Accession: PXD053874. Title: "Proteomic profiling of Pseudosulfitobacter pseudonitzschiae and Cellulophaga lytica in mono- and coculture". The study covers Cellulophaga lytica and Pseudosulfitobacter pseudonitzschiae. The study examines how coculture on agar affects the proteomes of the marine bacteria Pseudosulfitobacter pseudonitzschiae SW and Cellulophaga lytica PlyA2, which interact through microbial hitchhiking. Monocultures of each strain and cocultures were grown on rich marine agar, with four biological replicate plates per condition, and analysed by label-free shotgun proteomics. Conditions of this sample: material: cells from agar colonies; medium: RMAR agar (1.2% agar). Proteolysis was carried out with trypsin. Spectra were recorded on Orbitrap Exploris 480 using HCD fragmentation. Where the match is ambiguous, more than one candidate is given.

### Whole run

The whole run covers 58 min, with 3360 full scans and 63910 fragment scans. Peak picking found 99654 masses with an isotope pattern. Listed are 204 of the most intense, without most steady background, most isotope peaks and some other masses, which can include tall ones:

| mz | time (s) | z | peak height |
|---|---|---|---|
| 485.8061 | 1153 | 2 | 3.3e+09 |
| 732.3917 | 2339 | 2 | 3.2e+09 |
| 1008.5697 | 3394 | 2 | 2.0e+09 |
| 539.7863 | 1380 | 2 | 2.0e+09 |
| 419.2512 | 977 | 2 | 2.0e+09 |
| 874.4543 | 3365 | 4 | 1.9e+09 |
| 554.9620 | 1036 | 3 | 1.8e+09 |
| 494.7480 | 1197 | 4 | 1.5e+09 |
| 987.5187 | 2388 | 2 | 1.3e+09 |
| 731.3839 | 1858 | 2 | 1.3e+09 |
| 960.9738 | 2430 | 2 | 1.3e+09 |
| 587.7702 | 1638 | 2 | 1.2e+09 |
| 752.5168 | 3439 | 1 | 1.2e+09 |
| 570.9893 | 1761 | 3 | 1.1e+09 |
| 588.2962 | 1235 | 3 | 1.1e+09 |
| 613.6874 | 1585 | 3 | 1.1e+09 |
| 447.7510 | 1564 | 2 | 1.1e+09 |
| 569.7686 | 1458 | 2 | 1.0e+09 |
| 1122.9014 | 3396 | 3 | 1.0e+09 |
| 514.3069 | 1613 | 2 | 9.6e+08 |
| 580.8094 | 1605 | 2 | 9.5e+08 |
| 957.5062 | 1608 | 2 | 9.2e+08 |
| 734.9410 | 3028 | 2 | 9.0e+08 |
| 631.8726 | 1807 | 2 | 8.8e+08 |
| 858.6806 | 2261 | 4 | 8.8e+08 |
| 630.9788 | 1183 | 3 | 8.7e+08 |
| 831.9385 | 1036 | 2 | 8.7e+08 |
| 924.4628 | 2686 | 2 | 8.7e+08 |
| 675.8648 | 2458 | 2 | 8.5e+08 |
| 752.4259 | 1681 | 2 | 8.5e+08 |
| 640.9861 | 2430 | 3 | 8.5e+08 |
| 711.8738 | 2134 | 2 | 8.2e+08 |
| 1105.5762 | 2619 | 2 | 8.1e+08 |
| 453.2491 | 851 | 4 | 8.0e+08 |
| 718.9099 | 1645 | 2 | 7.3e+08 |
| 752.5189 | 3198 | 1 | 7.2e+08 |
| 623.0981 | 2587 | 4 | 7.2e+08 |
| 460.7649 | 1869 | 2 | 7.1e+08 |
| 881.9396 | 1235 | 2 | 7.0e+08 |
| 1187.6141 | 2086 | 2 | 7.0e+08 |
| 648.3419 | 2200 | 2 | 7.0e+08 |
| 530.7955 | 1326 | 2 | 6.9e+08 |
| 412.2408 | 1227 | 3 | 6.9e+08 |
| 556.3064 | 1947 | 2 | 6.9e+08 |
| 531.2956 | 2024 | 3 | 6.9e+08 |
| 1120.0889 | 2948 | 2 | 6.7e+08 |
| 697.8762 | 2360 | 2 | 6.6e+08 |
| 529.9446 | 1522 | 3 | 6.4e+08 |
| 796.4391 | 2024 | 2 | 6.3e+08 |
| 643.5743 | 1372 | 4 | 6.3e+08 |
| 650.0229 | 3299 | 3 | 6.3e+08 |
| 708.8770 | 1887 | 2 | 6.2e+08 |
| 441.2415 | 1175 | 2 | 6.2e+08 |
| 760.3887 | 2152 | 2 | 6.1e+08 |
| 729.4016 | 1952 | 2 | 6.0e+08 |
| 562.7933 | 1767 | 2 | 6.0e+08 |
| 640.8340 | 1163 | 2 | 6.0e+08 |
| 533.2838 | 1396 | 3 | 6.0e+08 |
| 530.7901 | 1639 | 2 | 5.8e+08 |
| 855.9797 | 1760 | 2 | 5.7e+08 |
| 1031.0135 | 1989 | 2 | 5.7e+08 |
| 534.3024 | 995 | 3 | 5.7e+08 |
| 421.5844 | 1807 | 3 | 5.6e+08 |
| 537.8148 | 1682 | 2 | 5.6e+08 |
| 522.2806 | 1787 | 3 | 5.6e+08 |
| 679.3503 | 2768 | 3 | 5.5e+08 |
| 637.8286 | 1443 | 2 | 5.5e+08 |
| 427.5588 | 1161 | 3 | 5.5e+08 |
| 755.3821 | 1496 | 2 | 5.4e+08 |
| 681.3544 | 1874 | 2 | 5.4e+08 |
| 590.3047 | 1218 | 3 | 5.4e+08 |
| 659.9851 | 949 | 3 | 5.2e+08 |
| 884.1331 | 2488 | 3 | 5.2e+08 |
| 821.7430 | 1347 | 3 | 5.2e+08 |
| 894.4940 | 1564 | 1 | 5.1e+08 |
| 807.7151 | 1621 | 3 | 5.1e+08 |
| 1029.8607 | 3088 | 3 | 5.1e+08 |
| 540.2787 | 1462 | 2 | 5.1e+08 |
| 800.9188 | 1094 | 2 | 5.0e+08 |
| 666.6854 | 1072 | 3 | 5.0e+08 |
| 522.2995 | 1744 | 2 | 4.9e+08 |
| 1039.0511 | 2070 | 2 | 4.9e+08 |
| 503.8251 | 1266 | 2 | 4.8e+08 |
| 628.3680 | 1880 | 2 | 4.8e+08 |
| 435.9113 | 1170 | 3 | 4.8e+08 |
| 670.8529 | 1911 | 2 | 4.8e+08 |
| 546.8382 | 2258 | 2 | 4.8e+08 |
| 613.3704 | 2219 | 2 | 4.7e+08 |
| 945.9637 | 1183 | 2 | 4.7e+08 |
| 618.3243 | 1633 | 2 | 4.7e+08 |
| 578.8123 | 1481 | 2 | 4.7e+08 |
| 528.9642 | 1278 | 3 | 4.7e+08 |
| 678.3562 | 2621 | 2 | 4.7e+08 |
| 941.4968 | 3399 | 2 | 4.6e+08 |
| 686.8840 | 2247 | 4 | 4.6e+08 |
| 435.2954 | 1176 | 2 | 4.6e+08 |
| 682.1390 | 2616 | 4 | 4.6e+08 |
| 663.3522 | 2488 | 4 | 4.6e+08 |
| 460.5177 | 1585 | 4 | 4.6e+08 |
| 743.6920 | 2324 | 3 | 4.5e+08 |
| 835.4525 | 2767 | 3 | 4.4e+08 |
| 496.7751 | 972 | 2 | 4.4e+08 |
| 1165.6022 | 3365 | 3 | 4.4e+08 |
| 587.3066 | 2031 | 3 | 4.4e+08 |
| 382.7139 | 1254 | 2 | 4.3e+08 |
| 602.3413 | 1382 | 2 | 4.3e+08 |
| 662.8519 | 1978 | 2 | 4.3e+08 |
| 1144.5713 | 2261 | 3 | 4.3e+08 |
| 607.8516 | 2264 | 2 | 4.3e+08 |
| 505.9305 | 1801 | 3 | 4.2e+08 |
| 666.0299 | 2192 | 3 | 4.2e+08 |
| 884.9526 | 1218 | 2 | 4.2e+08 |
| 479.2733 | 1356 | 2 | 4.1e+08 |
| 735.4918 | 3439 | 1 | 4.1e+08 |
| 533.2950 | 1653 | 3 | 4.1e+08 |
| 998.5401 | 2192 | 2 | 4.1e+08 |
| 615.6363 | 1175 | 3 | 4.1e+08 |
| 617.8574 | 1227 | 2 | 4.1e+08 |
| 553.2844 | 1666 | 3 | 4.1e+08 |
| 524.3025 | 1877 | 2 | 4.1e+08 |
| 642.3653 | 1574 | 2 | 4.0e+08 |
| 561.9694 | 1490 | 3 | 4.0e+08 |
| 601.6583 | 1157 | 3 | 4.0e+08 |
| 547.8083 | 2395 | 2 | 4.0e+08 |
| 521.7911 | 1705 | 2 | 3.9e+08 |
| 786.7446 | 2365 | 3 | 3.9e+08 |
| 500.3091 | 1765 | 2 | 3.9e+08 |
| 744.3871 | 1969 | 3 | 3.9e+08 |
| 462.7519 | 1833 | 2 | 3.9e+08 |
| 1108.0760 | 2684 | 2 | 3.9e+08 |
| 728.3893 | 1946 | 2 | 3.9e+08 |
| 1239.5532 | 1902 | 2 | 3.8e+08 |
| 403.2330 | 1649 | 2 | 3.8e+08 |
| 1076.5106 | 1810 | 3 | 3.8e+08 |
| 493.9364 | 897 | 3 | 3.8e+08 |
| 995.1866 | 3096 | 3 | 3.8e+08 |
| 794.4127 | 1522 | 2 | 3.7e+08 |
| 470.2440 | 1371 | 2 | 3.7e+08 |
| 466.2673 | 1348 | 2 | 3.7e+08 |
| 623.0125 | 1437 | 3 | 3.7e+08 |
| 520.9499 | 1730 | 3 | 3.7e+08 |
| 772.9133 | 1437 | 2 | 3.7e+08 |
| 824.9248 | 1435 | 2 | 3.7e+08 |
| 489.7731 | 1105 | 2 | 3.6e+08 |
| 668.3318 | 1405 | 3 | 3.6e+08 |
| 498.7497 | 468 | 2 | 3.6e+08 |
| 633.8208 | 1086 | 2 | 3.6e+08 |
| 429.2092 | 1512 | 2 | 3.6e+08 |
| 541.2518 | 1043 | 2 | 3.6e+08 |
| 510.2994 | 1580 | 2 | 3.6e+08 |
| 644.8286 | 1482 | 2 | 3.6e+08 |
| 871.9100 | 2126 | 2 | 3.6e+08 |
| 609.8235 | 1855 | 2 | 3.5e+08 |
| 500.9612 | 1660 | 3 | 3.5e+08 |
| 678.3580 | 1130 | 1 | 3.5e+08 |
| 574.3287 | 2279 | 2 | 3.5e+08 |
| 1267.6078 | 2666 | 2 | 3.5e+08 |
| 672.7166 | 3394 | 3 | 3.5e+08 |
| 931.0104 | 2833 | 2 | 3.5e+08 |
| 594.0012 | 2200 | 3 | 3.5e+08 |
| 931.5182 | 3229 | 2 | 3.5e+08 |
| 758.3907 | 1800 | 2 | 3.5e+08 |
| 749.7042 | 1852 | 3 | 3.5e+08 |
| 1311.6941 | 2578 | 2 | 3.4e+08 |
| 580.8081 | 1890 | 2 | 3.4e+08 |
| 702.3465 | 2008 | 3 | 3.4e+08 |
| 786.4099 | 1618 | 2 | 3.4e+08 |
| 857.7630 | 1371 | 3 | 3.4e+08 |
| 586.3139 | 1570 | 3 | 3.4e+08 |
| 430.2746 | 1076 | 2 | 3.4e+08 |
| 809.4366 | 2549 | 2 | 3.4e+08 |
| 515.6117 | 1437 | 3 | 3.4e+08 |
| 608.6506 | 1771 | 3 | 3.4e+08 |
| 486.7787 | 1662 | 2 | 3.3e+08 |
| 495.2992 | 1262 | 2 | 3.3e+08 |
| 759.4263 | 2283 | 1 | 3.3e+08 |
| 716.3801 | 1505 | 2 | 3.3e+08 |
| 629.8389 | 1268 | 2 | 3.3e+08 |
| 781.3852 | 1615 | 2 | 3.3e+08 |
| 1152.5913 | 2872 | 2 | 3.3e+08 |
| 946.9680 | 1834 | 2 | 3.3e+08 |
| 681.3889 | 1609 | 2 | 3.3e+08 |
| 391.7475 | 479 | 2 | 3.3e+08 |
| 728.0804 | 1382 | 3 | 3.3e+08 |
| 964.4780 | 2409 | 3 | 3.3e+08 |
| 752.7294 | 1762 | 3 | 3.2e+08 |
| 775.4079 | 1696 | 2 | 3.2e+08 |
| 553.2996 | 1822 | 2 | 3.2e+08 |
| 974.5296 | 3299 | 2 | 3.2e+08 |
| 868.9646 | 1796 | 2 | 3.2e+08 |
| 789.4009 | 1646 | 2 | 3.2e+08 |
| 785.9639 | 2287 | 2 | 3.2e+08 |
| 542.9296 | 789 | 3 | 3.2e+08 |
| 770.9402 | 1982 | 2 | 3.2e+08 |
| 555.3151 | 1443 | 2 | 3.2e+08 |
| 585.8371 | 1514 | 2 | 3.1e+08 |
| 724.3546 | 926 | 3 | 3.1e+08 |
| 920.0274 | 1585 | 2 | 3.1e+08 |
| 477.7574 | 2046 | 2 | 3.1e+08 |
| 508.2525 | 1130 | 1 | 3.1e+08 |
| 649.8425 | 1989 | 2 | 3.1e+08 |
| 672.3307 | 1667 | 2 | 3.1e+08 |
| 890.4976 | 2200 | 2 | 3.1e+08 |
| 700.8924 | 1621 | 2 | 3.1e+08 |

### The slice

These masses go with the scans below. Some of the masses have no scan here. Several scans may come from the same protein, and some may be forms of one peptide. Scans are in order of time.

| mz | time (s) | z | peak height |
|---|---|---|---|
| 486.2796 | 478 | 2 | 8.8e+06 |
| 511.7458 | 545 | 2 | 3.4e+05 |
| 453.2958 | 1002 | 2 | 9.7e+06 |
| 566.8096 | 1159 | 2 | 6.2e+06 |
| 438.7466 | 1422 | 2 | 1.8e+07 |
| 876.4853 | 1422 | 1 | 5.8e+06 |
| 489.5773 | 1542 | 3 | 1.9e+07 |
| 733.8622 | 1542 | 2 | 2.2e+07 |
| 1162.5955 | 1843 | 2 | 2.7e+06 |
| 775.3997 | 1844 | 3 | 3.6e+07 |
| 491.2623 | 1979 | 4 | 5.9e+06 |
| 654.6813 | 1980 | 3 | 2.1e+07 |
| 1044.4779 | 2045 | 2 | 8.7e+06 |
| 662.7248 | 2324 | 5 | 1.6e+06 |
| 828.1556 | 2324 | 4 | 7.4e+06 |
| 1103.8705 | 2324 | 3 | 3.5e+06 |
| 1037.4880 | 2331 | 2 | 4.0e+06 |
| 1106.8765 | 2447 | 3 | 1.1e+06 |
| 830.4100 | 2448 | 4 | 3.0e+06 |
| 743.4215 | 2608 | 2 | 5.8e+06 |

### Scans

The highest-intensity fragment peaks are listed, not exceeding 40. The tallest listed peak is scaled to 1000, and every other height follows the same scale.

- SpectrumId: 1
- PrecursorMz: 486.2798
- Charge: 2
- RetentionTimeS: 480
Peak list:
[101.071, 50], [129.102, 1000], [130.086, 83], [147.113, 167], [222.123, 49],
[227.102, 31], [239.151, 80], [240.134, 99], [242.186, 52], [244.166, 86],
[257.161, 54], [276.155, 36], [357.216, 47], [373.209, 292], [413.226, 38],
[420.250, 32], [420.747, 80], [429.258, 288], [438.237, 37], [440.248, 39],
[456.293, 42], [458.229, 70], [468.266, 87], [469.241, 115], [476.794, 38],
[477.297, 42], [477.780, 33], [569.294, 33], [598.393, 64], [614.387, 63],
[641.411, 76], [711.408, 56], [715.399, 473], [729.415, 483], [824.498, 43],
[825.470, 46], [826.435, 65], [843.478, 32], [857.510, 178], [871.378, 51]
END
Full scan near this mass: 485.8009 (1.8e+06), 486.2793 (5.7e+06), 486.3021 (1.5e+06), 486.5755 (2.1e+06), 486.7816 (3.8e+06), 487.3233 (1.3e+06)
Best match: KQPTLQEK (confidence 0.90)
Source protein: 30S ribosomal protein THX (Celly_0559, F0RAK1)
Peak annotations: 101.071 Q immonium, 129.102 y1-H2O, 130.086 y1-NH3, 147.113 y1, 239.151 b2-H2O, 240.134 b2-NH3, 257.161 b2, 276.155 y2, 413.226 b7^2, 438.237 b4-NH3, 440.248 QPTL internal, 569.294 PTLQE internal, 715.399 y6, 826.435 y7-NH3
Probable second peptide in the scan: IKDKLPEK (2+, m/z 485.80): 242.186 b2, 357.216 b3, 373.209 y3, 598.393 b5, 614.387 y5, 729.415 y6, 857.510 y7

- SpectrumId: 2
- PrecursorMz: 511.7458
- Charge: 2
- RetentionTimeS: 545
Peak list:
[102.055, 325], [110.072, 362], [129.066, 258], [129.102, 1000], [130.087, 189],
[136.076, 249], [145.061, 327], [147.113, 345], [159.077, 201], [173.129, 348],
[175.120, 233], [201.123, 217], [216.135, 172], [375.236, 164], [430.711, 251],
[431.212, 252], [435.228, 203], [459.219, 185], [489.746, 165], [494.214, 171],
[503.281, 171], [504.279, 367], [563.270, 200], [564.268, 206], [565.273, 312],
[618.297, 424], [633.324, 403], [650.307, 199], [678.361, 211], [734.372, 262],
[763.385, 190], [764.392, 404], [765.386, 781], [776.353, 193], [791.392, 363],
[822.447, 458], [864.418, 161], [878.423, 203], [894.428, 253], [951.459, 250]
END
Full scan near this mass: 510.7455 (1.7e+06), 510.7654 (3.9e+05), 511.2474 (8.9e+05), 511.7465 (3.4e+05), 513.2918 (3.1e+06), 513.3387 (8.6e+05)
Best match: SGSGTEESLR (confidence 0.90)
Source protein: Glutamine--tRNA ligase (Celly_1323, F0RHA9)
Peak annotations: 102.055 E immonium, 145.061 b2, 175.120 y1, 375.236 y3, 430.711 y8-H2O^2, 431.212 y8-H2O^2 M+1, 459.219 y9-H2O^2, 504.279 y4, 633.324 y5, 734.372 y6, 791.392 y7, 878.423 y8

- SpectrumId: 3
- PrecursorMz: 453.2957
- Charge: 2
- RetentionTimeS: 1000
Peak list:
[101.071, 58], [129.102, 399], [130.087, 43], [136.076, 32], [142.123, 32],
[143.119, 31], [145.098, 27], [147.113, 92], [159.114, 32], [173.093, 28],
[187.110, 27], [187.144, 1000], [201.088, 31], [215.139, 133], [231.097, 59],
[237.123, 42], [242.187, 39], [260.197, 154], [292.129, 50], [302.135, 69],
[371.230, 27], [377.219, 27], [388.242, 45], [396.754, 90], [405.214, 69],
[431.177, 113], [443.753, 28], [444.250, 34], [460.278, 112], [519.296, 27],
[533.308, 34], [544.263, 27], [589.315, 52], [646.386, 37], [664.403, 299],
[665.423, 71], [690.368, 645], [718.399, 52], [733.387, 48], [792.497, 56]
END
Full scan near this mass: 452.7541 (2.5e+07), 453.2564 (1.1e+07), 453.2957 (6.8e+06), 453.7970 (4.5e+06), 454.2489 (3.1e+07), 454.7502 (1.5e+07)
Best match: LKGAYIIK (confidence 0.75)
Source protein: Glutamine--tRNA ligase (Celly_1323, F0RHA9), if the peptide is right
Peak annotations: 129.102 y1-H2O, 130.087 y1-NH3, 136.076 Y immonium, 147.113 y1, 242.187 b2, 260.197 y2, 292.129 GAY internal, 388.242 y7-NH3^2, 396.754 y7^2, 405.214 GAYI internal, 533.308 b5, 646.386 b6, 664.403 y6, 792.497 y7

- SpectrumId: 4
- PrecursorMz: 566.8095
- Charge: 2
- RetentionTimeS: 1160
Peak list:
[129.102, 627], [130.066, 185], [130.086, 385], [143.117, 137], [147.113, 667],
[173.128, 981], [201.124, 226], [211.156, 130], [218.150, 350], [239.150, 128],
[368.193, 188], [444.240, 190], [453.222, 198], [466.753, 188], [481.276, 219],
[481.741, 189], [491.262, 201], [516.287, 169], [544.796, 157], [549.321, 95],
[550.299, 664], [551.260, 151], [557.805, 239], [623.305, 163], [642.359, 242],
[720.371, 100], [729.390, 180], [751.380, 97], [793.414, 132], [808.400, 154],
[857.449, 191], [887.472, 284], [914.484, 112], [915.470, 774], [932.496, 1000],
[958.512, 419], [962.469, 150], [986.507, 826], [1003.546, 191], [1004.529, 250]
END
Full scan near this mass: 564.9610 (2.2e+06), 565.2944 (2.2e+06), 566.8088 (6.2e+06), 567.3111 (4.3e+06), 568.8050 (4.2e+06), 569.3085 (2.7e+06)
Best match: TVGLRDSWAK (confidence 0.99)
Source protein: Glutamine--tRNA ligase (Celly_1323, F0RHA9)
Peak annotations: 129.102 y1-H2O, 130.086 y1-NH3, 147.113 y1, 173.128 a2, 201.124 b2, 218.150 y2, 466.753 y8^2, 491.262 y4, 516.287 y9^2, 557.805 precursor-H2O^2, 642.359 b6, 729.390 b7, 887.472 a8, 914.484 y8-H2O, 915.470 b8, 932.496 y8, 958.512 a9, 986.507 b9

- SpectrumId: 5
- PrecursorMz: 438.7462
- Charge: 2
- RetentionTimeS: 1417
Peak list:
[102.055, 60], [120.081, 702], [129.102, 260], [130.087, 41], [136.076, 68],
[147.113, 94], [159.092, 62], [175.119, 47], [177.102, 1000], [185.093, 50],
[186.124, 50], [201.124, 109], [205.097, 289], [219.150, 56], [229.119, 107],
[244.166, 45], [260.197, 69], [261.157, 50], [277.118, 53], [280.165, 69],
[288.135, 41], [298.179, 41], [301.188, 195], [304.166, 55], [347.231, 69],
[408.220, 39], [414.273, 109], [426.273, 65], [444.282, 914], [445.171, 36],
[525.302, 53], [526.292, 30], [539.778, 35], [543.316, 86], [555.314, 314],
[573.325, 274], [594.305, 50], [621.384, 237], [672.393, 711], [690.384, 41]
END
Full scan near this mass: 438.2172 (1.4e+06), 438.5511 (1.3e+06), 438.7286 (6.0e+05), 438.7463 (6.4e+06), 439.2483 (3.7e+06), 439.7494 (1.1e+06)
Best match: GFVEPSLK (confidence 0.99)
Source protein: Glutamine--tRNA ligase (Celly_1323, F0RHA9)
Peak annotations: 102.055 E immonium, 120.081 F immonium, 129.102 y1-H2O, 130.087 y1-NH3, 147.113 y1, 177.102 a2, 185.093 PS internal, 201.124 SL internal, 205.097 b2, 229.119 VE internal, 260.197 y2, 280.165 PSL-H2O internal, 298.179 PSL internal, 304.166 b3, 347.231 y3, 426.273 y4-H2O, 444.282 y4, 555.314 y5-H2O, 573.325 y5, 672.393 y6

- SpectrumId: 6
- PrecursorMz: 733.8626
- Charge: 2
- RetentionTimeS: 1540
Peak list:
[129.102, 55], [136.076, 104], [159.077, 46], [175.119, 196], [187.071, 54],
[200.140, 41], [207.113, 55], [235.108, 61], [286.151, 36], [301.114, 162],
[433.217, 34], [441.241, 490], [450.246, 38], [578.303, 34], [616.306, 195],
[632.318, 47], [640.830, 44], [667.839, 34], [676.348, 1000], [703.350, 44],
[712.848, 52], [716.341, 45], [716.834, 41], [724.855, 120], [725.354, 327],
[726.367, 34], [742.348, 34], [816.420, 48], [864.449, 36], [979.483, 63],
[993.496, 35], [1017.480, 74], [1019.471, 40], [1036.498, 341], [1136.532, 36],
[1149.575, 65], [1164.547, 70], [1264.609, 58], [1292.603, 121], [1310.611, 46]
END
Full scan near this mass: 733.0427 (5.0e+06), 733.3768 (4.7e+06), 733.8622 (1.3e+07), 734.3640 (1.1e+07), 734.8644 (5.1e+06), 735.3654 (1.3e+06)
Best match: DANIGDRFQFQR (confidence 0.99)
Source protein: Glutamine--tRNA ligase (Celly_1323, F0RHA9)
Peak annotations: 159.077 a2, 175.119 y1, 187.071 b2, 286.151 y2-NH3, 301.114 b3, 433.217 y3-NH3, 441.241 y6^2, 450.246 y3, 578.303 y4, 632.318 y10-NH3^2, 640.830 y10^2, 667.839 y11-NH3^2, 676.348 y11^2, 724.855 precursor-H2O^2, 725.354 precursor-NH3^2, 742.348 b7, 864.449 y6-NH3, 979.483 y7-NH3, 1017.480 b9, 1036.498 y8-NH3, 1149.575 y9-NH3, 1164.547 b10, 1264.609 a11, 1292.603 b11

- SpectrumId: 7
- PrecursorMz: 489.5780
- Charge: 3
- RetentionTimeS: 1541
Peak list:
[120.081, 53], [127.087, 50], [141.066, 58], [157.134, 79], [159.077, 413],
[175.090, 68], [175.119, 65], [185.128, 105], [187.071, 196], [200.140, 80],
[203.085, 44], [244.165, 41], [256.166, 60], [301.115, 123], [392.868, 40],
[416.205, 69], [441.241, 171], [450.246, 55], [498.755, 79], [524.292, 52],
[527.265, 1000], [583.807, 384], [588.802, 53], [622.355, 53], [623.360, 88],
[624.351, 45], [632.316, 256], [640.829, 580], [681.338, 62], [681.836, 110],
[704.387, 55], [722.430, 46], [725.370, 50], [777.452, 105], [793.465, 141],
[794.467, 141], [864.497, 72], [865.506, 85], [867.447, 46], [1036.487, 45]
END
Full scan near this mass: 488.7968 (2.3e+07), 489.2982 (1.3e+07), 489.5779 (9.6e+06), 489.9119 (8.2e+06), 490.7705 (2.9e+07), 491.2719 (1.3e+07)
The same neutral mass as scan 6, in a different charge state and at about the same time. Recurring here: that scan's b2, b3, y1, y3, y6^2 and y10^2.
Best match: DANIGDRFQFQR (confidence 0.99)
Source protein: Glutamine--tRNA ligase (Celly_1323, F0RHA9)
Peak annotations: 120.081 F immonium, 159.077 a2, 175.119 y1, 187.071 b2, 301.115 b3, 441.241 y6^2, 450.246 y3, 498.755 y7^2, 527.265 y8^2, 583.807 y9^2, 632.316 y10-NH3^2, 640.829 y10^2, 725.370 y5

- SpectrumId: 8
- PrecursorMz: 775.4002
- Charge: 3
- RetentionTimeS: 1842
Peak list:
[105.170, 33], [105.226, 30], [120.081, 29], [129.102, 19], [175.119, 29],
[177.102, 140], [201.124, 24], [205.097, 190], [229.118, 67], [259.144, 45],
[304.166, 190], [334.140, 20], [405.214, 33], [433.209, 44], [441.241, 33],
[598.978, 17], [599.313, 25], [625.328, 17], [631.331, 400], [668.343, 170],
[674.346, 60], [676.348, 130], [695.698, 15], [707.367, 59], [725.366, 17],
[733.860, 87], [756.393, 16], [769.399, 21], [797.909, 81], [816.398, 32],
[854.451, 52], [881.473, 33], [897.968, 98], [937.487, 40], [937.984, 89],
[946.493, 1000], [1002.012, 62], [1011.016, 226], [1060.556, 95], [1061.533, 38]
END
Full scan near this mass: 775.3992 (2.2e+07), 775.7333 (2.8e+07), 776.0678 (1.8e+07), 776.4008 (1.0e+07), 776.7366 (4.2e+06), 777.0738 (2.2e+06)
Against scan 7, this peptide measures about 857.47 Da heavier. Recurring here: that scan's y1, y5 and y6^2.
Best match: GFVEPSLKDANIGDRFQFQR (confidence 0.99)
Source protein: Glutamine--tRNA ligase (Celly_1323, F0RHA9)
Peak annotations: 120.081 F immonium, 175.119 y1, 177.102 a2, 201.124 SL internal, 205.097 b2, 229.118 VE internal, 304.166 b3, 405.214 a4, 433.209 b4, 441.241 y6^2, 674.346 y17^3, 676.348 y11^2, 707.367 y18^3, 725.366 y5, 733.860 y12^2, 756.393 y19^3, 769.399 precursor-H2O^3, 797.909 y13^2, 854.451 y14^2, 881.473 y6, 897.968 y15^2, 937.487 y16-H2O^2, 946.493 y16^2, 1002.012 y17-H2O^2, 1011.016 y17^2, 1060.556 y18^2

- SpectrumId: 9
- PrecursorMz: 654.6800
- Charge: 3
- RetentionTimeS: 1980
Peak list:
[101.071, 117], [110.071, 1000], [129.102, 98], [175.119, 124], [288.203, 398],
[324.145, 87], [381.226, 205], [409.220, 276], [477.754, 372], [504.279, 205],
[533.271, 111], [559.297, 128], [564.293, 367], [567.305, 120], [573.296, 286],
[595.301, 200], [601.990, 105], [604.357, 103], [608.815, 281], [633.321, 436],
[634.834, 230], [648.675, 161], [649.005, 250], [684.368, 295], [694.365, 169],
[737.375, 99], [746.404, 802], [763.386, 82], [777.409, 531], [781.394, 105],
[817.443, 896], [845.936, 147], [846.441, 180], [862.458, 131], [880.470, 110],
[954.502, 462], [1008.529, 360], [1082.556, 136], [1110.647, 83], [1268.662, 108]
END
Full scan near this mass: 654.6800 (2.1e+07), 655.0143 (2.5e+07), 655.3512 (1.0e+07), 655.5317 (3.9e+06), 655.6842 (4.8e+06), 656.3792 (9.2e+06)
Best match: GTLHWVSVQHAIESEIR (confidence 0.99)
Source protein: Glutamine--tRNA ligase (Celly_1323, F0RHA9)
Peak annotations: 101.071 Q immonium, 110.071 H immonium, 175.119 y1, 288.203 y2, 324.145 HW internal, 381.226 a4, 409.220 b4, 477.754 y8^2, 504.279 y4, 533.271 y9-NH3^2, 564.293 b10-H2O^2, 567.305 a5, 573.296 b10^2, 595.301 b5, 601.990 y15^3, 608.815 b11^2, 633.321 y5, 634.834 y11^2, 648.675 precursor-H2O^3, 649.005 precursor-NH3^3, 684.368 y12^2, 694.365 b6, 746.404 y6, 763.386 b7-H2O, 777.409 y13^2, 781.394 b7, 817.443 y7, 845.936 y14^2, 846.441 y14^2 M+1, 862.458 b8-H2O, 880.470 b8, 954.502 y8, 1008.529 b9, 1082.556 y9, 1268.662 y11

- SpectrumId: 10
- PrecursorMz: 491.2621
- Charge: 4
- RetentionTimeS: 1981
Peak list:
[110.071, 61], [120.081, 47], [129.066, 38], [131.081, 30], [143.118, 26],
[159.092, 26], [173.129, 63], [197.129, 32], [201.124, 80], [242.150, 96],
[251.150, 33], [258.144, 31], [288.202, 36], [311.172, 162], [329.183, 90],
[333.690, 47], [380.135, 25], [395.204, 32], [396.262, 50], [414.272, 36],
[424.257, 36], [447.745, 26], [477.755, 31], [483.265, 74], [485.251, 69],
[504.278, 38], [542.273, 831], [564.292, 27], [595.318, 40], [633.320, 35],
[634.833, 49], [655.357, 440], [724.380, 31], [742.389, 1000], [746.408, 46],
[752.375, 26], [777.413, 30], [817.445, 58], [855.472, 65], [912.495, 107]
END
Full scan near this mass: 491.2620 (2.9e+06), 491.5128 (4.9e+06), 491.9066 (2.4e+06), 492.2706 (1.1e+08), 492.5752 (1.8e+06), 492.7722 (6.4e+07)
Same neutral mass as scan 9, at another charge and at about the same time. Shared peaks include scan 9's y2, y4, y5, y6, y7, y8^2, y11^2 and y13^2.
Best match: GTLHWVSVQHAIESEIR (confidence 0.90)
Source protein: Glutamine--tRNA ligase (Celly_1323, F0RHA9)
Peak annotations: 110.071 H immonium, 131.081 a2, 159.092 W immonium, 288.202 y2, 477.755 y8^2, 504.278 y4, 564.292 y14^3, 633.320 y5, 634.833 y11^2, 746.408 y6, 777.413 y13^2, 817.445 y7

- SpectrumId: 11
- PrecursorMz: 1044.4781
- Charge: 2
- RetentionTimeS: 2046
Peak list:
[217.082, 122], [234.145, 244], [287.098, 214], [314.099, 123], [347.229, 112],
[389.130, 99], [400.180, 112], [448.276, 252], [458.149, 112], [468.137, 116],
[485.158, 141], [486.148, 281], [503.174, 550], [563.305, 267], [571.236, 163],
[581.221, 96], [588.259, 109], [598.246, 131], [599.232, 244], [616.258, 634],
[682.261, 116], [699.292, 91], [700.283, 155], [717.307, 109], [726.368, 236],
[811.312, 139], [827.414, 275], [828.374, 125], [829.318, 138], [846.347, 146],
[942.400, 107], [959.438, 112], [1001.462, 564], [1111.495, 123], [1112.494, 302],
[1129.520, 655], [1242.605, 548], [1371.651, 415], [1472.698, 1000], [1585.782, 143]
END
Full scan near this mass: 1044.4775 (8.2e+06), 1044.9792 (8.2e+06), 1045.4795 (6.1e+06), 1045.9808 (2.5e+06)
Best match: DTDGNITEIQC[+71.0371]TYDTLSK (confidence 0.90)
Source protein: Glutamine--tRNA ligase (Celly_1323, F0RHA9)
Peak annotations: 217.082 b2, 234.145 y2, 287.098 DGN internal, 314.099 b3-H2O, 347.229 y3, 389.130 b4, 400.180 DGNI internal, 448.276 y4, 485.158 b5-H2O, 486.148 b5-NH3, 503.174 b5, 563.305 y5, 588.259 a6, 598.246 b6-H2O, 599.232 b6-NH3, 616.258 b6, 699.292 b7-H2O, 700.283 b7-NH3, 717.307 b7, 726.368 y6, 827.414 y7, 829.318 b8-NH3, 846.347 b8, 942.400 b9-NH3, 959.438 b9, 1001.462 y8, 1112.494 y9-NH3, 1129.520 y9, 1242.605 y10, 1371.651 y11, 1472.698 y12, 1585.782 y13

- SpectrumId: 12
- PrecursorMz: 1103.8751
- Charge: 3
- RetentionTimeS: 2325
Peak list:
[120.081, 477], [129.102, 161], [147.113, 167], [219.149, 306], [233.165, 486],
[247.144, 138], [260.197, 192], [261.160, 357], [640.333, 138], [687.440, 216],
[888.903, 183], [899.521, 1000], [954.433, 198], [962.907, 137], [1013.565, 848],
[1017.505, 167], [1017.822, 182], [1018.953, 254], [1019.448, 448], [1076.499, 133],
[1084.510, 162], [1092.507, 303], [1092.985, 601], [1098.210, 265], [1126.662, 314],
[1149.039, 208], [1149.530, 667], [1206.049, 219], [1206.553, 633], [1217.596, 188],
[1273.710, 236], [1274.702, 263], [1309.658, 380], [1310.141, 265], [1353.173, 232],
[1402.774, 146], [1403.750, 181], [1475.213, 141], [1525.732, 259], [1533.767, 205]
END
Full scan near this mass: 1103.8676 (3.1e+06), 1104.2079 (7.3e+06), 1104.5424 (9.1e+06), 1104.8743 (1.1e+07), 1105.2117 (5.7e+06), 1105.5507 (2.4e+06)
Best match: LFTDESPDTHKDKDFMEFINPDSLQVIK (confidence 0.90)
Source protein: Glutamine--tRNA ligase (Celly_1323, F0RHA9)
Peak annotations: 120.081 F immonium, 129.102 y1-H2O, 147.113 y1, 233.165 a2, 260.197 y2, 261.160 b2, 640.333 PDSLQV internal, 687.440 y6, 888.903 b15^2, 899.521 y8, 954.433 b16^2, 1013.565 y9, 1018.953 b17^2, 1019.448 b17^2 M+1, 1098.210 precursor-NH3^3, 1126.662 y10, 1149.039 b19^2, 1206.049 b20^2, 1273.710 y11, 1402.774 y12, 1525.732 b26^2

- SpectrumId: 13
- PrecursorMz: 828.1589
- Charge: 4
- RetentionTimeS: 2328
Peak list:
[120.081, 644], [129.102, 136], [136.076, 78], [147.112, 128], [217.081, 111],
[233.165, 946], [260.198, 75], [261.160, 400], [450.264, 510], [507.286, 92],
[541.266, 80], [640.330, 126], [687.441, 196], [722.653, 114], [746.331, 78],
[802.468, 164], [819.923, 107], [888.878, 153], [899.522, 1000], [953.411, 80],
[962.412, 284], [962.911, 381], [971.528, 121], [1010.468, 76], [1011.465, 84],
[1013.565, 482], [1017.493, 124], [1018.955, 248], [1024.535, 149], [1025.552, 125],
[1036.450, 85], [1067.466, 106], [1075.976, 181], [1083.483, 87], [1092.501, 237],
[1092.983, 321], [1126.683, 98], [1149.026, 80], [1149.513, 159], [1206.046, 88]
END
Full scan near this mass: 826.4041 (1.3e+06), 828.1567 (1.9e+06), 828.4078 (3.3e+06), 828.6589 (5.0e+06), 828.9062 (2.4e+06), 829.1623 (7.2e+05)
Same neutral mass as scan 12, in a different charge state and at about the same time. Recurring here: scan 12's b17^2, b19^2, b20^2, y1, y2, y6, y8 and y9.
Best match: LFTDESPDTHKDKDFMEFINPDSLQVIK (confidence 0.90)
Source protein: Glutamine--tRNA ligase (Celly_1323, F0RHA9)
Peak annotations: 120.081 F immonium, 129.102 y1-H2O, 147.112 y1, 217.081 TD internal, 233.165 a2, 260.198 y2, 261.160 b2, 450.264 y8^2, 507.286 y9^2, 541.266 PDSLQ internal, 640.330 PDSLQV internal, 687.441 y6, 802.468 y7, 899.522 y8, 1013.565 y9, 1018.955 b17^2, 1083.483 b18-H2O^2, 1149.026 b19^2, 1206.046 b20^2

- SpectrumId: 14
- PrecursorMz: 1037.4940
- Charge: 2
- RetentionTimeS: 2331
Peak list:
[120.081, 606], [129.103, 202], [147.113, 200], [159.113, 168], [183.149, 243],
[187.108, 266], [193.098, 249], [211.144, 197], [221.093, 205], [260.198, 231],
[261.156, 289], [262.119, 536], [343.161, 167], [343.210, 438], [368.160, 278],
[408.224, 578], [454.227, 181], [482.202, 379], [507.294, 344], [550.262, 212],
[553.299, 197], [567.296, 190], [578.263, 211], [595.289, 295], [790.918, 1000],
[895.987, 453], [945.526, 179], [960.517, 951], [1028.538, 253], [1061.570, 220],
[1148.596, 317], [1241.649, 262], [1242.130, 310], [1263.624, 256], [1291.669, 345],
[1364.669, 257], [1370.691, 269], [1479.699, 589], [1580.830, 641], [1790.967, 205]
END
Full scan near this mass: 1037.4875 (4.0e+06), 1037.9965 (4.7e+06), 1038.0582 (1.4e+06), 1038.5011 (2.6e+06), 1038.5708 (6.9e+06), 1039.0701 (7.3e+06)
Best match: GYFNIDTDSTPENLVFNK (confidence 0.99)
Source protein: Glutamine--tRNA ligase (Celly_1323, F0RHA9)
Peak annotations: 120.081 F immonium, 129.103 y1-H2O, 147.113 y1, 193.098 a2, 221.093 b2, 261.156 y2, 262.119 FN internal, 343.161 NID internal, 368.160 b3, 408.224 y3, 454.227 PENL internal, 482.202 b4, 507.294 y4, 553.299 PENLV internal, 567.296 a5, 578.263 b5-NH3, 595.289 b5, 960.517 y8, 1061.570 y9, 1148.596 y10, 1263.624 y11, 1364.669 y12, 1479.699 y13

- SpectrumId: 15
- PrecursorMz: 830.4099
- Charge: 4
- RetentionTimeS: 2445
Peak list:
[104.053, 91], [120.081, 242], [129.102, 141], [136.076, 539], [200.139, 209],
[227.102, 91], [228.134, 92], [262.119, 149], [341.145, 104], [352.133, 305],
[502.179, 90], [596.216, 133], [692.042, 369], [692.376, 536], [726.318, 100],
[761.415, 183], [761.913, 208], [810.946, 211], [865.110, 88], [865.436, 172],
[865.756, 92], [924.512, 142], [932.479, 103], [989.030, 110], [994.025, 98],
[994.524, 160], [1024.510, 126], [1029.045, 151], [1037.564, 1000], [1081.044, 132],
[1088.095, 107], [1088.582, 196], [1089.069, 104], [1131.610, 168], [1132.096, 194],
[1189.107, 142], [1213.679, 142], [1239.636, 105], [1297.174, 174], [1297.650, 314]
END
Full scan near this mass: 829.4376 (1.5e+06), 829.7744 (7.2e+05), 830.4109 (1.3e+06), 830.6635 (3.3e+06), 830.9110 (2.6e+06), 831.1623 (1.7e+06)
Best match: MGYFNIDTDSTPENLVFNKTVGLRDSWAK (confidence 0.90)
Source protein: Glutamine--tRNA ligase (Celly_1323, F0RHA9)
Peak annotations: 104.053 M immonium, 120.081 F immonium, 129.102 y1-H2O, 136.076 Y immonium, 200.139 y2-H2O, 227.102 PE internal, 228.134 NI internal, 262.119 FN internal, 341.145 PEN internal, 352.133 b3, 596.216 b5-NH3, 692.042 y18^3, 692.376 y18^3 M+1, 726.318 b6, 761.415 y13^2, 761.913 y13^2 M+1, 810.946 y14^2, 865.110 y23^3, 924.512 y16^2, 932.479 y8, 989.030 y17^2, 1029.045 y18-NH3^2, 1037.564 y18^2, 1088.095 y19^2, 1131.610 y20^2, 1189.107 y21^2, 1239.636 y22^2

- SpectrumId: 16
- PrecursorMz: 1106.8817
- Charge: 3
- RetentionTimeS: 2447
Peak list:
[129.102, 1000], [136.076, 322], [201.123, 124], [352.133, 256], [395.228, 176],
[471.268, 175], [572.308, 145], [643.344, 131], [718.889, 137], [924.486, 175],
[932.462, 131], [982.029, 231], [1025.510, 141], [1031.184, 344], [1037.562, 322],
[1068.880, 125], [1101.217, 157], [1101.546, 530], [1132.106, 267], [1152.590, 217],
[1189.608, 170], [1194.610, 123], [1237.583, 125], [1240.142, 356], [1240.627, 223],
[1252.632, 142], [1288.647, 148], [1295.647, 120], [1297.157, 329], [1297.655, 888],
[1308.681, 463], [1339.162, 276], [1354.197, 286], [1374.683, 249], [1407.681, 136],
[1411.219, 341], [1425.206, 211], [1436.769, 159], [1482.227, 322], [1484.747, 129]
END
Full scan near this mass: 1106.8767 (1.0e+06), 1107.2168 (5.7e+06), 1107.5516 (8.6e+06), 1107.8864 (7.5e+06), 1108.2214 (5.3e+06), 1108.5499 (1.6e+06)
Best match: MGYFNIDTDSTPENLVFNKTVGLRDSWAK (confidence 0.60)
Source protein: Glutamine--tRNA ligase (Celly_1323, F0RHA9), if the peptide is right
Peak annotations: 129.102 y1-H2O, 136.076 Y immonium, 201.123 y2-NH3, 352.133 b3, 1037.562 y18^2, 1101.217 precursor-NH3^3, 1101.546 precursor-NH3^3 M+1, 1288.647 y23-NH3^2, 1297.157 y23^2, 1297.655 y23^2 M+1

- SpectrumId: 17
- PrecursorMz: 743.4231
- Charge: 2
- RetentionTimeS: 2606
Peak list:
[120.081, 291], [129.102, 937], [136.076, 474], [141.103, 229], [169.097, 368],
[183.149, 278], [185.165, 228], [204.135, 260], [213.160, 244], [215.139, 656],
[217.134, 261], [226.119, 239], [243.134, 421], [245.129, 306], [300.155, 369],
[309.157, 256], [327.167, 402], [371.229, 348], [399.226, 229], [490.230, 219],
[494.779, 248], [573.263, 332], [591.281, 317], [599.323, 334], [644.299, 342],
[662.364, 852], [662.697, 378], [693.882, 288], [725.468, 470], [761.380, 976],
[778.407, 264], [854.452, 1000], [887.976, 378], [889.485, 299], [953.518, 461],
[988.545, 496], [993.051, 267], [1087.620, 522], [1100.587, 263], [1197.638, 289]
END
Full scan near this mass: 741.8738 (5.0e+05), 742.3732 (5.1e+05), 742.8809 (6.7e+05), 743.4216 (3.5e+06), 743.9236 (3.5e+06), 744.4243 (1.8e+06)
Best match: unidentified

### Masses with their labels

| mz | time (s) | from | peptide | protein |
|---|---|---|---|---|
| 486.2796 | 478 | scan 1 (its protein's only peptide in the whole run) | KQPTLQEK | 30S ribosomal protein THX (F0RAK1) (rests on one peptide) |
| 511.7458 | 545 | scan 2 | SGSGTEESLR | Glutamine--tRNA ligase (F0RHA9) |
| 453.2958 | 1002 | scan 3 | LKGAYIIK (uncertain) | Glutamine--tRNA ligase (F0RHA9), if the peptide is right |
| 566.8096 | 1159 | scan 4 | TVGLRDSWAK | Glutamine--tRNA ligase (F0RHA9) |
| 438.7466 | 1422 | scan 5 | GFVEPSLK | Glutamine--tRNA ligase (F0RHA9) |
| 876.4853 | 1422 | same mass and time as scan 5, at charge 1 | GFVEPSLK | Glutamine--tRNA ligase (F0RHA9) |
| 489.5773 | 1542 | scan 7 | DANIGDRFQFQR | Glutamine--tRNA ligase (F0RHA9) |
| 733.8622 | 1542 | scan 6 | DANIGDRFQFQR | Glutamine--tRNA ligase (F0RHA9) |
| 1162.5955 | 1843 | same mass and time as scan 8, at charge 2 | GFVEPSLKDANIGDRFQFQR | Glutamine--tRNA ligase (F0RHA9) |
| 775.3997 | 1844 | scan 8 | GFVEPSLKDANIGDRFQFQR | Glutamine--tRNA ligase (F0RHA9) |
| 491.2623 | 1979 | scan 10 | GTLHWVSVQHAIESEIR | Glutamine--tRNA ligase (F0RHA9) |
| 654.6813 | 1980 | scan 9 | GTLHWVSVQHAIESEIR | Glutamine--tRNA ligase (F0RHA9) |
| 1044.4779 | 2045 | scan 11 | DTDGNITEIQC[+71.0371]TYDTLSK | Glutamine--tRNA ligase (F0RHA9) |
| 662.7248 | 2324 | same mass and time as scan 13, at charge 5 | LFTDESPDTHKDKDFMEFINPDSLQVIK | Glutamine--tRNA ligase (F0RHA9) |
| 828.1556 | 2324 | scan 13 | LFTDESPDTHKDKDFMEFINPDSLQVIK | Glutamine--tRNA ligase (F0RHA9) |
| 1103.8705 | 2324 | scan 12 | LFTDESPDTHKDKDFMEFINPDSLQVIK | Glutamine--tRNA ligase (F0RHA9) |
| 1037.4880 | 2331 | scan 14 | GYFNIDTDSTPENLVFNK | Glutamine--tRNA ligase (F0RHA9) |
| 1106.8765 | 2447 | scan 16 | MGYFNIDTDSTPENLVFNKTVGLRDSWAK (uncertain) | Glutamine--tRNA ligase (F0RHA9), if the peptide is right |
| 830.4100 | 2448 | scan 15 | MGYFNIDTDSTPENLVFNKTVGLRDSWAK | Glutamine--tRNA ligase (F0RHA9) |
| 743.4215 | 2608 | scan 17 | unknown | - |

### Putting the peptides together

- Scans 2, 4, 5, 6, 7, 8, 9, 10, 11, 12, 13, 14 and 15: 10 peptides of Glutamine--tRNA ligase (Celly_1323, F0RHA9). These scans cover residues 428-455, 459-475 and 480-556 of its 561 residues. Scans 3 and 16 may belong here too.